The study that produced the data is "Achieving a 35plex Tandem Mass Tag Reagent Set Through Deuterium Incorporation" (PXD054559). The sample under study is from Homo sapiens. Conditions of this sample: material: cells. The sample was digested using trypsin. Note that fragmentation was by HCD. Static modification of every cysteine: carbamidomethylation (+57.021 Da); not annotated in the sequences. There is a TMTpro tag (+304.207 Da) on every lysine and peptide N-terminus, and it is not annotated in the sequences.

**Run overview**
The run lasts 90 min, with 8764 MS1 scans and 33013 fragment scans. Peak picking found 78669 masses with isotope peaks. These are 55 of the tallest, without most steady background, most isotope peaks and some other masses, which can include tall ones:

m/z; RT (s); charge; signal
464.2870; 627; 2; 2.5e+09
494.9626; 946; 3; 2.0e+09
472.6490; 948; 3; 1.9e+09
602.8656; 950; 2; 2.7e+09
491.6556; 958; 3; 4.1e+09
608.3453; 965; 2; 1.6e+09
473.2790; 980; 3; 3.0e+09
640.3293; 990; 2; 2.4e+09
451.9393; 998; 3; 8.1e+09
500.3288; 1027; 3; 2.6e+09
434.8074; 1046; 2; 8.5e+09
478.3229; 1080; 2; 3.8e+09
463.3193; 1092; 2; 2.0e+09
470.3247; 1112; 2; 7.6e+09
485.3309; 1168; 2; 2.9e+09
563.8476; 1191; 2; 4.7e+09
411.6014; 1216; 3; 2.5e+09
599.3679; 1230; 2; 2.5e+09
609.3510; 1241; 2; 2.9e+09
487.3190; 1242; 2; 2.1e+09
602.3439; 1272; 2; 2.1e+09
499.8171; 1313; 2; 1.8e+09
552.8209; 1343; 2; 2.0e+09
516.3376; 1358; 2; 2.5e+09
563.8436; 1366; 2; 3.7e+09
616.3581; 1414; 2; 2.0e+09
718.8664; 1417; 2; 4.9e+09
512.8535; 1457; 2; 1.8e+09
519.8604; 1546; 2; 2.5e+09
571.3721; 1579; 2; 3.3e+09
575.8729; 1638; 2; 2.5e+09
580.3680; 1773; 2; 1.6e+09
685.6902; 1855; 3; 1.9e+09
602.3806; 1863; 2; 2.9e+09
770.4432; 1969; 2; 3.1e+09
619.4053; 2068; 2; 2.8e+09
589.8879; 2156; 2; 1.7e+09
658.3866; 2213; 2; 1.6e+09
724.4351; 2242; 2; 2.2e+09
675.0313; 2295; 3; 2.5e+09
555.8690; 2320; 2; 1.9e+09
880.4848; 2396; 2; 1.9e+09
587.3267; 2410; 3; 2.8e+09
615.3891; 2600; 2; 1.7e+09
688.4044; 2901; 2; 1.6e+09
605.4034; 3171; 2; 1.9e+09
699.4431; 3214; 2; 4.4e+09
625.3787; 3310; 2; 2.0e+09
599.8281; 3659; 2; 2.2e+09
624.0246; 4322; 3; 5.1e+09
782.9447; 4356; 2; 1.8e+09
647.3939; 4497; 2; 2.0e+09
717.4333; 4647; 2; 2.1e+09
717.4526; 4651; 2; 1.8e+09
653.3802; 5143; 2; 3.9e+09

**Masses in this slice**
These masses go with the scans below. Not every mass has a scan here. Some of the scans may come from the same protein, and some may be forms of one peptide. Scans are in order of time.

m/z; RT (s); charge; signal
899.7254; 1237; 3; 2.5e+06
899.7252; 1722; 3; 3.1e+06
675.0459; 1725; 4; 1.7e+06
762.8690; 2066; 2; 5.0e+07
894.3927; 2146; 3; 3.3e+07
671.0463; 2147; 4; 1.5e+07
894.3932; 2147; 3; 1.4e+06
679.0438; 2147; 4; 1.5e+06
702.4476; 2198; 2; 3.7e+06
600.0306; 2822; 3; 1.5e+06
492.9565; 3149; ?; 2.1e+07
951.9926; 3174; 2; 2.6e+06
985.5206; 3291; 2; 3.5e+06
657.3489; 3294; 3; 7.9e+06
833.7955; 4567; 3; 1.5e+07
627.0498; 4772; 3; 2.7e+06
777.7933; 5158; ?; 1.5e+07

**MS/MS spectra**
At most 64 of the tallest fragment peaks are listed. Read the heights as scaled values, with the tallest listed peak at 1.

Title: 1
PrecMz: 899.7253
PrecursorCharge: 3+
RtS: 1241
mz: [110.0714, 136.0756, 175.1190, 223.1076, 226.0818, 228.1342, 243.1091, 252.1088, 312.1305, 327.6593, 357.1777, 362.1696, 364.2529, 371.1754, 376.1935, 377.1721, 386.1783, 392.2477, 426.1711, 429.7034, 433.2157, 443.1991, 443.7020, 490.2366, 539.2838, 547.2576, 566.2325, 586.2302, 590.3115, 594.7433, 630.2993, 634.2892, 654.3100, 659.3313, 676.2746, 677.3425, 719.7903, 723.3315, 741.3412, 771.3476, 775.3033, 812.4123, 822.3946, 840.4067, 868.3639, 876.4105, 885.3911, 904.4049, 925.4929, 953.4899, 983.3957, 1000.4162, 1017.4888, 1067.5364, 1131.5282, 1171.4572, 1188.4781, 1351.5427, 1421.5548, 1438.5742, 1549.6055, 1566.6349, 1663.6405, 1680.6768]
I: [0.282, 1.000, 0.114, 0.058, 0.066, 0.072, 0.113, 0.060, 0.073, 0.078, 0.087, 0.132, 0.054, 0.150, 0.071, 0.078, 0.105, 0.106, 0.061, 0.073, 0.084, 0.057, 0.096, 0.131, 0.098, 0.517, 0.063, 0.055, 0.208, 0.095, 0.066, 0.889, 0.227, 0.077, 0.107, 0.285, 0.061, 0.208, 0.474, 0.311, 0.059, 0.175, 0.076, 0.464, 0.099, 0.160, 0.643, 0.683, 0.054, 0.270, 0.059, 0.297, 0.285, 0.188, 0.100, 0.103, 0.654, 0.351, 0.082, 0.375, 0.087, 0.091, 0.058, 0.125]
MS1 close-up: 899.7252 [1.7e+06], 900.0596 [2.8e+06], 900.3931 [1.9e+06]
First choice: SM[Oxidation]DSYLNQSYGMDNHSGGGGGSR (prob. 0.99)
From: DBIRD complex subunit ZNF326 (ZNF326, Q5BKZ1)
Ion assignments: 110.0714 H immonium, 136.0756 Y immonium, 175.1190 y1, 228.1342 internal LN, 243.1091 internal NQ, 252.1088 internal NH, 364.2529 a1, 376.1935 y4, 377.1721 y9-H2O²⁺, 386.1783 y9²⁺, 392.2477 b1, 433.2157 y5, 443.1991 y10²⁺, 490.2366 y6, 539.2838 b2, 547.2576 y7, 566.2325 y12²⁺, 586.2302 y13-NH3²⁺, 590.3115 b3-CH4SO, 594.7433 y13²⁺, 634.2892 y8, 654.3100 b3, 676.2746 y14²⁺, 677.3425 b4-CH4SO, 719.7903 y15²⁺, 723.3315 b4-H2O, 741.3412 b4, 771.3476 y9, 775.3033 y16-NH3²⁺, 840.4067 b5-CH4SO, 868.3639 y10-NH3, 876.4105 a5, 885.3911 y10, 904.4049 b5, 953.4899 b6-CH4SO, 983.3957 y11-NH3, 1000.4162 y11, 1017.4888 b6, 1067.5364 b7-CH4SO, 1131.5282 b7, 1171.4572 y13-NH3, 1188.4781 y13, 1351.5427 y14, 1421.5548 y15-NH3, 1438.5742 y15, 1549.6055 y16-NH3, 1566.6349 y16, 1663.6405 y17-NH3, 1680.6768 y17

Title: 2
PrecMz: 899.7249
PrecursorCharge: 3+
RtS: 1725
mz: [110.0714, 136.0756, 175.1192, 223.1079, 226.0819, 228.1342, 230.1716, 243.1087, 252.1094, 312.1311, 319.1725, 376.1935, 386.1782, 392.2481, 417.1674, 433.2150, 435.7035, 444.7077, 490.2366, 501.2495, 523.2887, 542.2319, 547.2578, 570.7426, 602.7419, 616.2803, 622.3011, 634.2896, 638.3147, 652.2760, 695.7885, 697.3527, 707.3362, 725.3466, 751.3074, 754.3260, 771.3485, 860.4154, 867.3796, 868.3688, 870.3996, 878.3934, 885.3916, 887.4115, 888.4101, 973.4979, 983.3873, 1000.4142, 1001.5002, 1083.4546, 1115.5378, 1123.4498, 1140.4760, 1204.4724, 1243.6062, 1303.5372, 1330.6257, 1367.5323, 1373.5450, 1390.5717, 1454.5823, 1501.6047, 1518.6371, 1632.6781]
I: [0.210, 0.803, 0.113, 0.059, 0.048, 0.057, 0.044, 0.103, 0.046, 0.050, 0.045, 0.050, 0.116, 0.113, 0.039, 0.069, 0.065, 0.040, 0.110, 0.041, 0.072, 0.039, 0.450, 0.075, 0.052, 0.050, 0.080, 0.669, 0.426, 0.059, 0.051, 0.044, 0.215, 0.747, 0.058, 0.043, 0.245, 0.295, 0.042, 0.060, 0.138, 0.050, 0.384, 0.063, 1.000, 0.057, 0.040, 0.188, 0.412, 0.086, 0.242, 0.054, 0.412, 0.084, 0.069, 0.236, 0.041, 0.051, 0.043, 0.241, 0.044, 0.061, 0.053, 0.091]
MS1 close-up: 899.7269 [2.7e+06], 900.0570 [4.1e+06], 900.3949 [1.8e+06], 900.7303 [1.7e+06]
Same precursor as scan 1, but 8 min later. A modification may sit on another residue here, which would move the fragments between the two sites. The peaks in common include that scan's y5, y6, y7, y8, y9, y9²⁺, y10 and y11.
First choice: SMDSYLNQSYGM[Oxidation]DNHSGGGGGSR (prob. 0.99)
From: DBIRD complex subunit ZNF326 (ZNF326, Q5BKZ1)
Ion assignments: 110.0714 H immonium, 136.0756 Y immonium, 175.1192 y1, 228.1342 internal LN, 243.1087 internal NQ, 252.1094 internal NH, 319.1725 y3, 376.1935 y4, 386.1782 y9²⁺, 392.2481 b1, 433.2150 y5, 490.2366 y6, 523.2887 b2, 547.2578 y7, 570.7426 y13-CH4SO²⁺, 602.7419 y13²⁺, 616.2803 y8-H2O, 634.2896 y8, 638.3147 b3, 697.3527 a4, 707.3362 b4-H2O, 725.3466 b4, 754.3260 y9-NH3, 771.3485 y9, 860.4154 a5, 867.3796 y10-H2O, 868.3688 y10-NH3, 870.3996 b5-H2O, 878.3934 p-CH4SO³⁺, 885.3916 y10, 888.4101 b5, 973.4979 a6, 983.3873 y11-NH3, 1000.4142 y11, 1001.5002 b6, 1083.4546 y12-CH4SO, 1115.5378 b7, 1140.4760 y13-CH4SO, 1204.4724 y13, 1303.5372 y14-CH4SO, 1330.6257 b9, 1367.5323 y14, 1390.5717 y15-CH4SO, 1454.5823 y15, 1518.6371 y16-CH4SO, 1632.6781 y17-CH4SO

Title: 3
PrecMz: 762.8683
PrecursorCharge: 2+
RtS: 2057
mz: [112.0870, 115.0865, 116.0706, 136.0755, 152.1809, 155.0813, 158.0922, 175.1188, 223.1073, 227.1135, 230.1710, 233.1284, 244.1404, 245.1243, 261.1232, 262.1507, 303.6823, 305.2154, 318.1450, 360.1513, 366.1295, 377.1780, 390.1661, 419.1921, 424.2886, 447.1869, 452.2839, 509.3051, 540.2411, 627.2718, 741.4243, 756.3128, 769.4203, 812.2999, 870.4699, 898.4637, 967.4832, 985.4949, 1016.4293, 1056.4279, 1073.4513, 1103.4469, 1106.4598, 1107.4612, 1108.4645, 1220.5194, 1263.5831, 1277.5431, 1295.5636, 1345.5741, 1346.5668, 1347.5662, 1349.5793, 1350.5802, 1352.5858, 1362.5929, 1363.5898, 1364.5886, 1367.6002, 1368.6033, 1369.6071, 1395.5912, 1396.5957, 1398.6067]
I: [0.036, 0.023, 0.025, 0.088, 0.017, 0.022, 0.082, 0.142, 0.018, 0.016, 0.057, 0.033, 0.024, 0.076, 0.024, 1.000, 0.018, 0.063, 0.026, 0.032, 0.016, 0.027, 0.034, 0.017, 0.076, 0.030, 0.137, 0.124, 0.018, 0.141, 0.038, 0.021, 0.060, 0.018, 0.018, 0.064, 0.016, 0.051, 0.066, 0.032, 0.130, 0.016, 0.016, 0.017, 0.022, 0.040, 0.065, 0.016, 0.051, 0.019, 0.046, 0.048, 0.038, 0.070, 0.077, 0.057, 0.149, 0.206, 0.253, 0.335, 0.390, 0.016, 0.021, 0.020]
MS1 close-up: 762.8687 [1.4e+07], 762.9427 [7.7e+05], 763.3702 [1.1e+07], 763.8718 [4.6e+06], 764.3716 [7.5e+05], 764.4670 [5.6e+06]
First choice: FGPYESYDSR (prob. 0.99)
From: DBIRD complex subunit ZNF326 (ZNF326, Q5BKZ1)
Ion assignments: 112.0870 R-NH3 immonium, 136.0755 Y immonium, 155.0813 internal GP, 158.0922 y1-NH3, 175.1188 y1, 233.1284 internal PY-CO, 244.1404 y2-H2O, 245.1243 y2-NH3, 261.1232 internal PY, 262.1507 y2, 305.2154 cleaved tag, 318.1450 internal GPY, 360.1513 y3-NH3, 366.1295 internal SYD, 377.1780 y3, 390.1661 internal PYE, 424.2886 a1, 447.1869 internal GPYE, 452.2839 b1, 509.3051 b2, 540.2411 y4, 627.2718 y5, 741.4243 a4, 756.3128 y6, 769.4203 b4, 870.4699 a5, 898.4637 b5, 967.4832 b6-H2O, 985.4949 b6, 1016.4293 y8, 1056.4279 y9-NH3, 1073.4513 y9, 1263.5831 b8

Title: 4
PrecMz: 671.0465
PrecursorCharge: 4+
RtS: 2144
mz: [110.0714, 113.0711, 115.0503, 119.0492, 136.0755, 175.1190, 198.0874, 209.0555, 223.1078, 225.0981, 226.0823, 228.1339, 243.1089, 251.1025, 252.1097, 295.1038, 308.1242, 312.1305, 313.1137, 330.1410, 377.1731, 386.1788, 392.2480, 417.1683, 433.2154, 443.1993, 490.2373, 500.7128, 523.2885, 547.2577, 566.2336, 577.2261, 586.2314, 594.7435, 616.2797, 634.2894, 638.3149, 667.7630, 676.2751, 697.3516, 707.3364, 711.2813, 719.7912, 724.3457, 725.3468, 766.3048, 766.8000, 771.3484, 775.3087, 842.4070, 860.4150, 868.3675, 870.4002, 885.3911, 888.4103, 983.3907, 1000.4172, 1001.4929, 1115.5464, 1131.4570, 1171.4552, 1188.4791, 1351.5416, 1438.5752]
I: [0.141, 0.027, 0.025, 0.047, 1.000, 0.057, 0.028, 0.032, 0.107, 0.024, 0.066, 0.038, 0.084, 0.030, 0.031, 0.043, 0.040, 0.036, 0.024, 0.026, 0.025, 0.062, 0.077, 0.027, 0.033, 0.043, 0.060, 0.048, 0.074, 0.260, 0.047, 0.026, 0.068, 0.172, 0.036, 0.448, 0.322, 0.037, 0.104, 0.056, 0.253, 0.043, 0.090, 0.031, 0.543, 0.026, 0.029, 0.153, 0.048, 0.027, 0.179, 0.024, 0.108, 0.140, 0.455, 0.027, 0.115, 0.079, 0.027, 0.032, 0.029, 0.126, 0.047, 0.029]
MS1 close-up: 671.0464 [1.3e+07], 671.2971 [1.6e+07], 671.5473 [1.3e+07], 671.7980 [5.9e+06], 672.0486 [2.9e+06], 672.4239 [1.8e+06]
Against scan 2, the neutral mass is about 16.00 Da lighter. Recurring here: that scan's y5, y6, y7, y8, y9, y9²⁺, y10 and y11. Moved by the same mass, divided by the ion's charge: scan 2's y13 to 1188.4791, y13²⁺ to 594.7435, y14 to 1351.5416, y15 to 1438.5752.
First choice: SMDSYLNQSYGMDNHSGGGGGSR (prob. 0.99)
From: DBIRD complex subunit ZNF326 (ZNF326, Q5BKZ1)
Ion assignments: 110.0714 H immonium, 115.0503 internal GG, 136.0755 Y immonium, 175.1190 y1, 223.1078 internal SY-CO, 225.0981 internal HS, 228.1339 internal LN, 243.1089 internal NQ, 251.1025 internal SY, 252.1097 internal NH, 308.1242 internal SYG, 312.1305 internal NQS-H2O, 330.1410 internal NQS, 377.1731 y9-H2O²⁺, 386.1788 y9²⁺, 392.2480 b1, 433.2154 y5, 443.1993 y10²⁺, 490.2373 y6, 500.7128 y11²⁺, 523.2885 b2, 547.2577 y7, 566.2336 y12²⁺, 586.2314 y13-NH3²⁺, 594.7435 y13²⁺, 616.2797 y8-H2O, 634.2894 y8, 638.3149 b3, 667.7630 y14-NH3²⁺, 676.2751 y14²⁺, 697.3516 a4, 707.3364 b4-H2O, 711.2813 y15-NH3²⁺, 719.7912 y15²⁺, 725.3468 b4, 771.3484 y9, 775.3087 y16-NH3²⁺, 860.4150 a5, 868.3675 y10-NH3, 870.4002 b5-H2O, 885.3911 y10, 888.4103 b5, 983.3907 y11-NH3, 1000.4172 y11, 1001.4929 b6, 1131.4570 y12, 1171.4552 y13-NH3, 1188.4791 y13, 1351.5416 y14, 1438.5752 y15

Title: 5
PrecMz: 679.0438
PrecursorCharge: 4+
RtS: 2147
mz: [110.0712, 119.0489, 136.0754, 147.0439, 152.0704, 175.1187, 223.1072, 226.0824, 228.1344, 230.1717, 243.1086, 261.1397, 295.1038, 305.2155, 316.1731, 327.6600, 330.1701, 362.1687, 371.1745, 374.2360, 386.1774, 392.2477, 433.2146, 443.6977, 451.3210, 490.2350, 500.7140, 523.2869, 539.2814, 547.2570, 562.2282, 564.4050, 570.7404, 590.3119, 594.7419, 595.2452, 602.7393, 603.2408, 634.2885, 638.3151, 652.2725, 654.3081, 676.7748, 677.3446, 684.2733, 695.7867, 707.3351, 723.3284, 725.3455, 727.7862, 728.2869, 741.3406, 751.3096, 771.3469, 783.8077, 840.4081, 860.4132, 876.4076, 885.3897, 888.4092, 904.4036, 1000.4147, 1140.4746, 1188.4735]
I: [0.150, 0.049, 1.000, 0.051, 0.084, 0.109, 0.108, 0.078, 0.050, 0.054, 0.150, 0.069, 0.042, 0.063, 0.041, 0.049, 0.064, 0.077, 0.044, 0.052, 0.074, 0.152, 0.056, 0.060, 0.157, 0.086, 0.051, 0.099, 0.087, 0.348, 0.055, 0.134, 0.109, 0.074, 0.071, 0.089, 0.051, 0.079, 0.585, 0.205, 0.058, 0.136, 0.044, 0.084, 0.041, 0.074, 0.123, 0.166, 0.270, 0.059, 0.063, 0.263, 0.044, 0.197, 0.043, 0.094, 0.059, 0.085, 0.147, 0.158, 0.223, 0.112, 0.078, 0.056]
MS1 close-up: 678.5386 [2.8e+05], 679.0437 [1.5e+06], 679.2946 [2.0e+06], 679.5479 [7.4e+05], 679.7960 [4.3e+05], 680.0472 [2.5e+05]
Compared with scan 1, the neutral mass is about 15.99 Da heavier. Recurring here: that scan's y5, y6, y7, y8, y9, y9²⁺, y10 and y11. Moved by the same mass, divided by the ion's charge: scan 1's y13²⁺ to 602.7393, y14²⁺ to 684.2733, y15²⁺ to 727.7862.
First choice: SM[Oxidation]DSYLNQSYGM[Oxidation]DNHSGGGGGSR (prob. 0.99)
From: DBIRD complex subunit ZNF326 (ZNF326, Q5BKZ1)
Ion assignments: 110.0712 H immonium, 136.0754 Y immonium, 175.1187 y1, 228.1344 internal LN, 243.1086 internal NQ, 305.2155 cleaved tag, 386.1774 y9²⁺, 392.2477 b1, 433.2146 y5, 490.2350 y6, 500.7140 y11²⁺, 539.2814 b2, 547.2570 y7, 570.7404 y13-CH4SO²⁺, 590.3119 b3-CH4SO, 602.7393 y13²⁺, 634.2885 y8, 652.2725 y14-CH4SO²⁺, 654.3081 b3, 677.3446 b4-CH4SO, 684.2733 y14²⁺, 695.7867 y15-CH4SO²⁺, 723.3284 b4-H2O, 727.7862 y15²⁺, 728.2869 y15²⁺ iso1, 741.3406 b4, 771.3469 y9, 840.4081 b5-CH4SO, 876.4076 a5, 885.3897 y10, 904.4036 b5, 1000.4147 y11, 1140.4746 y13-CH4SO

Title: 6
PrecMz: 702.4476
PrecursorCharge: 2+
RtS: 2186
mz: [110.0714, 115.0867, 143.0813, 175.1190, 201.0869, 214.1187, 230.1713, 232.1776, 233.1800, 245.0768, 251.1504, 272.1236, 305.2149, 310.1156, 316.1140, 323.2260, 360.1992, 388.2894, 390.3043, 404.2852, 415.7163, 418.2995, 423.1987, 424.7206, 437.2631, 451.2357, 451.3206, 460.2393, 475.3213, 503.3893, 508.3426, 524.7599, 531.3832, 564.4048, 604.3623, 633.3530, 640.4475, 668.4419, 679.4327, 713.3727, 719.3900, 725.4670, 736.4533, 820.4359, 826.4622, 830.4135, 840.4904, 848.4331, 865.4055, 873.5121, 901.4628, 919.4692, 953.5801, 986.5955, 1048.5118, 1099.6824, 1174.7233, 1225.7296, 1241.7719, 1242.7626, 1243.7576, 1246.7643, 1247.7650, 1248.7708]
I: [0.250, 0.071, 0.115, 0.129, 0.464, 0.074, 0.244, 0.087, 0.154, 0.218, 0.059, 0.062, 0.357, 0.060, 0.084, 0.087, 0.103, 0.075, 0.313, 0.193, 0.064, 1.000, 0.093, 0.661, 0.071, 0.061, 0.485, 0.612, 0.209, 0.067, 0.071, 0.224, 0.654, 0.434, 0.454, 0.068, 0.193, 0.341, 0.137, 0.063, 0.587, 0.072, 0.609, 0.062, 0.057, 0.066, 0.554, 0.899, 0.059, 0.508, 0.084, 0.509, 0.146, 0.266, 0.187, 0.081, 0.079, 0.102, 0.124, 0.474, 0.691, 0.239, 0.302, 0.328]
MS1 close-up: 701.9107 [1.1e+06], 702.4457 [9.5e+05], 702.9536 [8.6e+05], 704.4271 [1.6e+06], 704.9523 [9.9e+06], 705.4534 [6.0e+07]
First choice: LLHGDIK (prob. 0.30) / LIHGDIK (prob. 0.30) / IIHGDIK (prob. 0.30)
From: Interleukin-1 receptor-associated kinase 1 (IRAK1, P51617) (or a close relative)
Ion assignments, taking the likeliest candidate: 110.0714 H immonium, 305.2149 cleaved tag, 310.1156 internal HGD, 390.3043 a1, 418.2995 b1, 423.1987 internal LHGD, 437.2631 y5²⁺, 451.3206 y1, 503.3893 a2, 531.3832 b2, 564.4048 y2, 640.4475 a3, 668.4419 b3, 679.4327 y3, 725.4670 b4, 736.4533 y4, 840.4904 b5, 873.5121 y5, 953.5801 b6, 986.5955 y6

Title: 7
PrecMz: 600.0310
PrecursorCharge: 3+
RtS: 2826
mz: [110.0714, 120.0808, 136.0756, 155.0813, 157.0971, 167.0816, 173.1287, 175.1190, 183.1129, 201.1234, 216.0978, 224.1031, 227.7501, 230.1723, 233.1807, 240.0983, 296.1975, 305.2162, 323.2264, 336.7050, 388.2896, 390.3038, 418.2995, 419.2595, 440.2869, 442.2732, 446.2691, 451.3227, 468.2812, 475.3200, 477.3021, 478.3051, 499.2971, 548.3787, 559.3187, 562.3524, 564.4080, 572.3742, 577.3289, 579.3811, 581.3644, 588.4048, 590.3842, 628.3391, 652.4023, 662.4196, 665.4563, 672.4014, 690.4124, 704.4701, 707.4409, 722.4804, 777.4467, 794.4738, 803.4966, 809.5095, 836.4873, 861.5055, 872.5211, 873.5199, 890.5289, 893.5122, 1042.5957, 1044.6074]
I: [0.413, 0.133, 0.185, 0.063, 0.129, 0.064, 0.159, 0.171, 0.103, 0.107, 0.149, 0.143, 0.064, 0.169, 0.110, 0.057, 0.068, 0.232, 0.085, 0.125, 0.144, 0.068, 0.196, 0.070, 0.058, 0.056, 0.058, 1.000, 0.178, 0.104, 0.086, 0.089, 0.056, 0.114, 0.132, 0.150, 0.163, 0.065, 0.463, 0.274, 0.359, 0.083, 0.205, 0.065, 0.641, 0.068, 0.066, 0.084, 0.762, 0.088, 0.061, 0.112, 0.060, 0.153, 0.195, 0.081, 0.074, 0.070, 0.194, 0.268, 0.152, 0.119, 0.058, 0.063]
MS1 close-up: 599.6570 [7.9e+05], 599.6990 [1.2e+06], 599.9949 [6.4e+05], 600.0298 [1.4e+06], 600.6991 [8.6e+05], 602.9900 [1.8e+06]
First choice: NGTLISISQQK picked at isotope +1 (prob. 0.99)
From: Protein PRR14L (PRR14L, Q5THK1)
Ion assignments: 173.1287 internal IS-CO, 183.1129 internal IS-H2O, 201.1234 internal IS, 216.0978 internal SQ, 305.2162 cleaved tag, 419.2595 b1, 451.3227 y1, 559.3187 b3-H2O, 562.3524 y2-NH3, 577.3289 b3, 579.3811 y2, 652.4023 y9-H2O²⁺, 662.4196 a4, 672.4014 b4-H2O, 690.4124 b4, 707.4409 y3, 777.4467 y4-NH3, 794.4738 y4, 803.4966 b5, 872.5211 b6-H2O, 873.5199 b6-H2O iso1, 890.5289 b6

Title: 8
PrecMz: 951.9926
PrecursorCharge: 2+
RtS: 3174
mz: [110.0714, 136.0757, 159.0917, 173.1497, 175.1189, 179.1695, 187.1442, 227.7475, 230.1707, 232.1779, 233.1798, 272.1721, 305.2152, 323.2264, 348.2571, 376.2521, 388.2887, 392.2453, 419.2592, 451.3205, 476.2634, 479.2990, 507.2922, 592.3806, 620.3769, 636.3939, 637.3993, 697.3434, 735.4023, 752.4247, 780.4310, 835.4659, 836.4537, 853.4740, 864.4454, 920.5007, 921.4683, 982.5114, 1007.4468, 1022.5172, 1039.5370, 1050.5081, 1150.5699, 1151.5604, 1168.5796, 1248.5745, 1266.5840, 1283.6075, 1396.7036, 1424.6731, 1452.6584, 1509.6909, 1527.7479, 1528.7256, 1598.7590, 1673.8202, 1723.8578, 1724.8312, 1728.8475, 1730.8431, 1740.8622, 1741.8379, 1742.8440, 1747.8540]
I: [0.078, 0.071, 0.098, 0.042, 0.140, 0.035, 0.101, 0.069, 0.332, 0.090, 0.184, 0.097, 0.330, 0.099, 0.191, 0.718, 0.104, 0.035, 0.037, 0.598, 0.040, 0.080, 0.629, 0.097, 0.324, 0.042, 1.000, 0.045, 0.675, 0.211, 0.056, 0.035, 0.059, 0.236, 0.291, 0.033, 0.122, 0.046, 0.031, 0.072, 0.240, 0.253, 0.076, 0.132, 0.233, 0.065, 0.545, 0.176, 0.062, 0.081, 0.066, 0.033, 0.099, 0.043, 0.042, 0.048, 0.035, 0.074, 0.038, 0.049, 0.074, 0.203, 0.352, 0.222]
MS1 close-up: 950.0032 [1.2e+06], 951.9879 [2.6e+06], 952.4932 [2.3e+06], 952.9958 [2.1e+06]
First choice: AMIDEGETDWK (prob. 0.99)
From: Inorganic pyrophosphatase (PPA1, Q15181)
Ion assignments: 159.0917 W immonium, 305.2152 cleaved tag, 348.2571 a1, 376.2521 b1, 451.3205 y1, 479.2990 a2, 507.2922 b2, 592.3806 a3, 620.3769 b3, 637.3993 y2, 735.4023 b4, 752.4247 y3, 835.4659 y4-H2O, 836.4537 y4-NH3, 853.4740 y4, 864.4454 b5, 921.4683 b6, 982.5114 y5, 1022.5172 y6-NH3, 1039.5370 y6, 1050.5081 b7, 1150.5699 y7-H2O, 1151.5604 b8, 1168.5796 y7, 1248.5745 b9-H2O, 1266.5840 b9, 1283.6075 y8, 1396.7036 y9, 1424.6731 a10, 1452.6584 b10

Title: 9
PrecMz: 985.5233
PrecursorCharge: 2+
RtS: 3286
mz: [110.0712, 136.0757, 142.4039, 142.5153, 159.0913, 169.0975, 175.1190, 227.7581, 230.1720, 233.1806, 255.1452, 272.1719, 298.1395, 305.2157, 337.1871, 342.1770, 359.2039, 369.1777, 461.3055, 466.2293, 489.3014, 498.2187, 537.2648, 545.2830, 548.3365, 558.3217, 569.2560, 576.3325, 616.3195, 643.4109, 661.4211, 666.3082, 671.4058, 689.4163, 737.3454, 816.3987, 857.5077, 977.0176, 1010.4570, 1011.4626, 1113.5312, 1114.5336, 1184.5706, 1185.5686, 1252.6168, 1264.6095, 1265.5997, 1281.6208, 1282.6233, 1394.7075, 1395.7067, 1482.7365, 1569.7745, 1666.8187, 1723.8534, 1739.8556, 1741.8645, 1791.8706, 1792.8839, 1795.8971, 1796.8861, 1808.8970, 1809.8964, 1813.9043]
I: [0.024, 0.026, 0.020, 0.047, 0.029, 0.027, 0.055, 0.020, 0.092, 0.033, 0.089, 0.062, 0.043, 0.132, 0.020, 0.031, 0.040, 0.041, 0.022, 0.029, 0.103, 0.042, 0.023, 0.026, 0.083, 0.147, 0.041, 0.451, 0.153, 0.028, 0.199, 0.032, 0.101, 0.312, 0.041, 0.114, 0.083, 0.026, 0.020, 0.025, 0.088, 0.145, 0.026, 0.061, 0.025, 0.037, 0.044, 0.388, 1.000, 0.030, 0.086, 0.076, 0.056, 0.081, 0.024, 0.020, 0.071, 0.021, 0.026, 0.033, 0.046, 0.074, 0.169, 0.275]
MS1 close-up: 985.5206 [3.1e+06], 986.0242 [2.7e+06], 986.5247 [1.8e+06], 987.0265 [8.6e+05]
First choice: PSSIPAPAEAEAWSPR (prob. 0.99)
From: Interleukin-1 receptor-associated kinase 1 (IRAK1, P51617)
Ion assignments: 159.0913 W immonium, 169.0975 internal PA, 175.1190 y1, 255.1452 y2-NH3, 272.1719 y2, 298.1395 internal PAE, 305.2157 cleaved tag, 337.1871 internal PAPA, 342.1770 y3-NH3, 359.2039 y3, 369.1777 internal APAE, 461.3055 a2, 466.2293 internal PAPAE, 489.3014 b2, 498.2187 internal PAEAE, 537.2648 internal PAPAEA, 545.2830 y4, 548.3365 a3, 558.3217 b3-H2O, 569.2560 internal PAEAEA, 576.3325 b3, 616.3195 y5, 661.4211 a4, 671.4058 b4-H2O, 689.4163 b4, 816.3987 y7, 857.5077 b6, 1113.5312 y10, 1184.5706 y11, 1281.6208 y12, 1394.7075 y13

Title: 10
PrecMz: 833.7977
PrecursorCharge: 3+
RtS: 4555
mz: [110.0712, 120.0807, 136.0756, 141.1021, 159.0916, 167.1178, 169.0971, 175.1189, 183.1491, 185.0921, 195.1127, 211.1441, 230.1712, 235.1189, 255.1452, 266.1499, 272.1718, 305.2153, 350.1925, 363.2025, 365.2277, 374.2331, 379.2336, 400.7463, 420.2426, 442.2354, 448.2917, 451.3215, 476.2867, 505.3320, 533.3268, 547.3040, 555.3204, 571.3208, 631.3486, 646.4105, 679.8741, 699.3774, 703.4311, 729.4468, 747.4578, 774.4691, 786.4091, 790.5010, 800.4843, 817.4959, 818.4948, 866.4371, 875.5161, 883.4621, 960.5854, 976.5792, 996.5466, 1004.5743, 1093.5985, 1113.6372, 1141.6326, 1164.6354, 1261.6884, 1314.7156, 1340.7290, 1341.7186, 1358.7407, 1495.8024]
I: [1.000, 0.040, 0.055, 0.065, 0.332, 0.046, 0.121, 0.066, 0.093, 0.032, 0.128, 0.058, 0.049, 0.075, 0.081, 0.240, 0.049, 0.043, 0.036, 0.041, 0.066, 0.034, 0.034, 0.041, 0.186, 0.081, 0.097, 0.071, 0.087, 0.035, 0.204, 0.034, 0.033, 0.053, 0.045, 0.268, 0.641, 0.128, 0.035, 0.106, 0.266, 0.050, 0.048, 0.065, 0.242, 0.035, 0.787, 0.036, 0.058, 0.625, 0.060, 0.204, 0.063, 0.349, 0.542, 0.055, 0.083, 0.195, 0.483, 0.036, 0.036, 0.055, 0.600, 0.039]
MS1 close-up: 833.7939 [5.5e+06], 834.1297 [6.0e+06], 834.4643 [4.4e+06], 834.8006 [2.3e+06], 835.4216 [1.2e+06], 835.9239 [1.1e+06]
First choice: DIITAWHPPAPLPSPGTTAPR (prob. 0.99)
From: Interleukin-1 receptor-associated kinase 1 (IRAK1, P51617)
Ion assignments: 110.0712 H immonium, 141.1021 internal PA-CO, 159.0916 W immonium, 167.1178 internal PP-CO, 169.0971 internal PA, 175.1189 y1, 183.1491 internal PL-CO, 185.0921 internal PS, 195.1127 internal PP, 211.1441 internal PL, 235.1189 internal HP, 255.1452 y2-NH3, 266.1499 internal PPA, 272.1718 y2, 305.2153 cleaved tag, 350.1925 y7²⁺, 363.2025 internal PPAP, 379.2336 internal PAPL, 420.2426 b1, 442.2354 y9²⁺, 476.2867 internal PPAPL, 505.3320 a2, 533.3268 b2, 547.3040 y11²⁺, 571.3208 b7²⁺, 631.3486 y13²⁺, 646.4105 b3, 679.8741 y14²⁺, 699.3774 y7, 729.4468 b4-H2O, 747.4578 b4, 786.4091 y8, 790.5010 a5, 800.4843 b5-H2O, 818.4948 b5, 866.4371 y9-NH3, 883.4621 y9, 976.5792 a6, 996.5466 y10, 1004.5743 b6, 1093.5985 y11, 1113.6372 a7, 1141.6326 b7, 1164.6354 y12, 1261.6884 y13, 1340.7290 y14-H2O, 1341.7186 y14-NH3, 1358.7407 y14, 1495.8024 y15

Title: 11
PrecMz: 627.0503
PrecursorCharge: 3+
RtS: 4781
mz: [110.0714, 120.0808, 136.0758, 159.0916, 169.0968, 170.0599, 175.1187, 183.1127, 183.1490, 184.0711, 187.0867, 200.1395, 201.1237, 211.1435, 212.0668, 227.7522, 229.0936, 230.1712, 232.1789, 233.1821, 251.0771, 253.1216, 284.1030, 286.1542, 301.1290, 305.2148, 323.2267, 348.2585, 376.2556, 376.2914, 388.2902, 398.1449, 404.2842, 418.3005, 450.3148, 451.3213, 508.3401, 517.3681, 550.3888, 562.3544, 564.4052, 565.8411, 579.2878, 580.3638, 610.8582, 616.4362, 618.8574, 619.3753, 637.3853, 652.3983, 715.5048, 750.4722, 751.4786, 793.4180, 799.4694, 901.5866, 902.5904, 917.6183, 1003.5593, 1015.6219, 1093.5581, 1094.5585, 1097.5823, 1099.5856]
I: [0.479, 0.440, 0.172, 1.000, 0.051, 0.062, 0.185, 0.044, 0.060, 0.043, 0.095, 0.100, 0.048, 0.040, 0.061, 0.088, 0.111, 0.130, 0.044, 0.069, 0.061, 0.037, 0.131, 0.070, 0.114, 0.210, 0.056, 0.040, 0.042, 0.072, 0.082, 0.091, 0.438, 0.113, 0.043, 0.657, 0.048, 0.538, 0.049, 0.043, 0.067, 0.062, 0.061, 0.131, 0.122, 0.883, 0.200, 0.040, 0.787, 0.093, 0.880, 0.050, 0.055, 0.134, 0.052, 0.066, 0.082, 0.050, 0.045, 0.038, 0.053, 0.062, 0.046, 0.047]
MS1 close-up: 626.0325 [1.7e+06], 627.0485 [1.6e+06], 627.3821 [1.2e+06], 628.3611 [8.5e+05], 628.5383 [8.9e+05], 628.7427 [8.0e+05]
First choice: VIVVWNNIGEK (prob. 0.99)
From: Exostosin-like 2 (EXTL2, Q9UBQ6)
Ion assignments: 159.0916 W immonium, 229.0936 internal NN, 286.1542 internal VW, 301.1290 internal WN, 305.2148 cleaved tag, 376.2914 a1, 404.2842 b1, 451.3213 y1, 517.3681 b2, 562.3544 y2-H2O, 580.3638 y2, 616.4362 b3, 619.3753 y3-H2O, 637.3853 y3, 715.5048 b4, 750.4722 y4, 901.5866 b5, 1015.6219 b6

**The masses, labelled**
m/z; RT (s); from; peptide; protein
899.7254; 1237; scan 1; SM[Oxidation]DSYLNQSYGMDNHSGGGGGSR; ZNF326
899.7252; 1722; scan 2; SMDSYLNQSYGM[Oxidation]DNHSGGGGGSR; ZNF326
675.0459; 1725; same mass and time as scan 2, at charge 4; SMDSYLNQSYGM[Oxidation]DNHSGGGGGSR; ZNF326
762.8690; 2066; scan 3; FGPYESYDSR; ZNF326
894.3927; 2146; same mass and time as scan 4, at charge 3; SMDSYLNQSYGMDNHSGGGGGSR; ZNF326
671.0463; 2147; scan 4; SMDSYLNQSYGMDNHSGGGGGSR; ZNF326
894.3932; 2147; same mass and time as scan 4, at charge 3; SMDSYLNQSYGMDNHSGGGGGSR; ZNF326
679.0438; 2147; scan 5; SM[Oxidation]DSYLNQSYGM[Oxidation]DNHSGGGGGSR; ZNF326
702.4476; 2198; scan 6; LLHGDIK (I or L uncertain); IRAK1 (or a close relative)
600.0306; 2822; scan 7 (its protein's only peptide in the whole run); NGTLISISQQK picked at isotope +1; PRR14L (rests on one peptide)
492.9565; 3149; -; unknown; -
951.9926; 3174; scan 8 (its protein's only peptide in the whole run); AMIDEGETDWK; PPA1 (rests on one peptide)
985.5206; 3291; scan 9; PSSIPAPAEAEAWSPR; IRAK1
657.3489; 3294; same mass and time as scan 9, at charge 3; PSSIPAPAEAEAWSPR; IRAK1
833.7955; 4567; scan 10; DIITAWHPPAPLPSPGTTAPR; IRAK1
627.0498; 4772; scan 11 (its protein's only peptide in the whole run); VIVVWNNIGEK; EXTL2 (rests on one peptide)
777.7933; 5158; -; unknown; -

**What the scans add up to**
- Scans 1, 2, 3, 4 and 5: 2 peptides of DBIRD complex subunit ZNF326 (ZNF326, Q5BKZ1). These scans cover residues 48-80 of its 582 residues.
- Scans 6, 9 and 10: 3 peptides of Interleukin-1 receptor-associated kinase 1 (IRAK1, P51617). These scans cover residues 97-133 and 336-342 of its 712 residues. 1 of the peptides could also come from a close relative.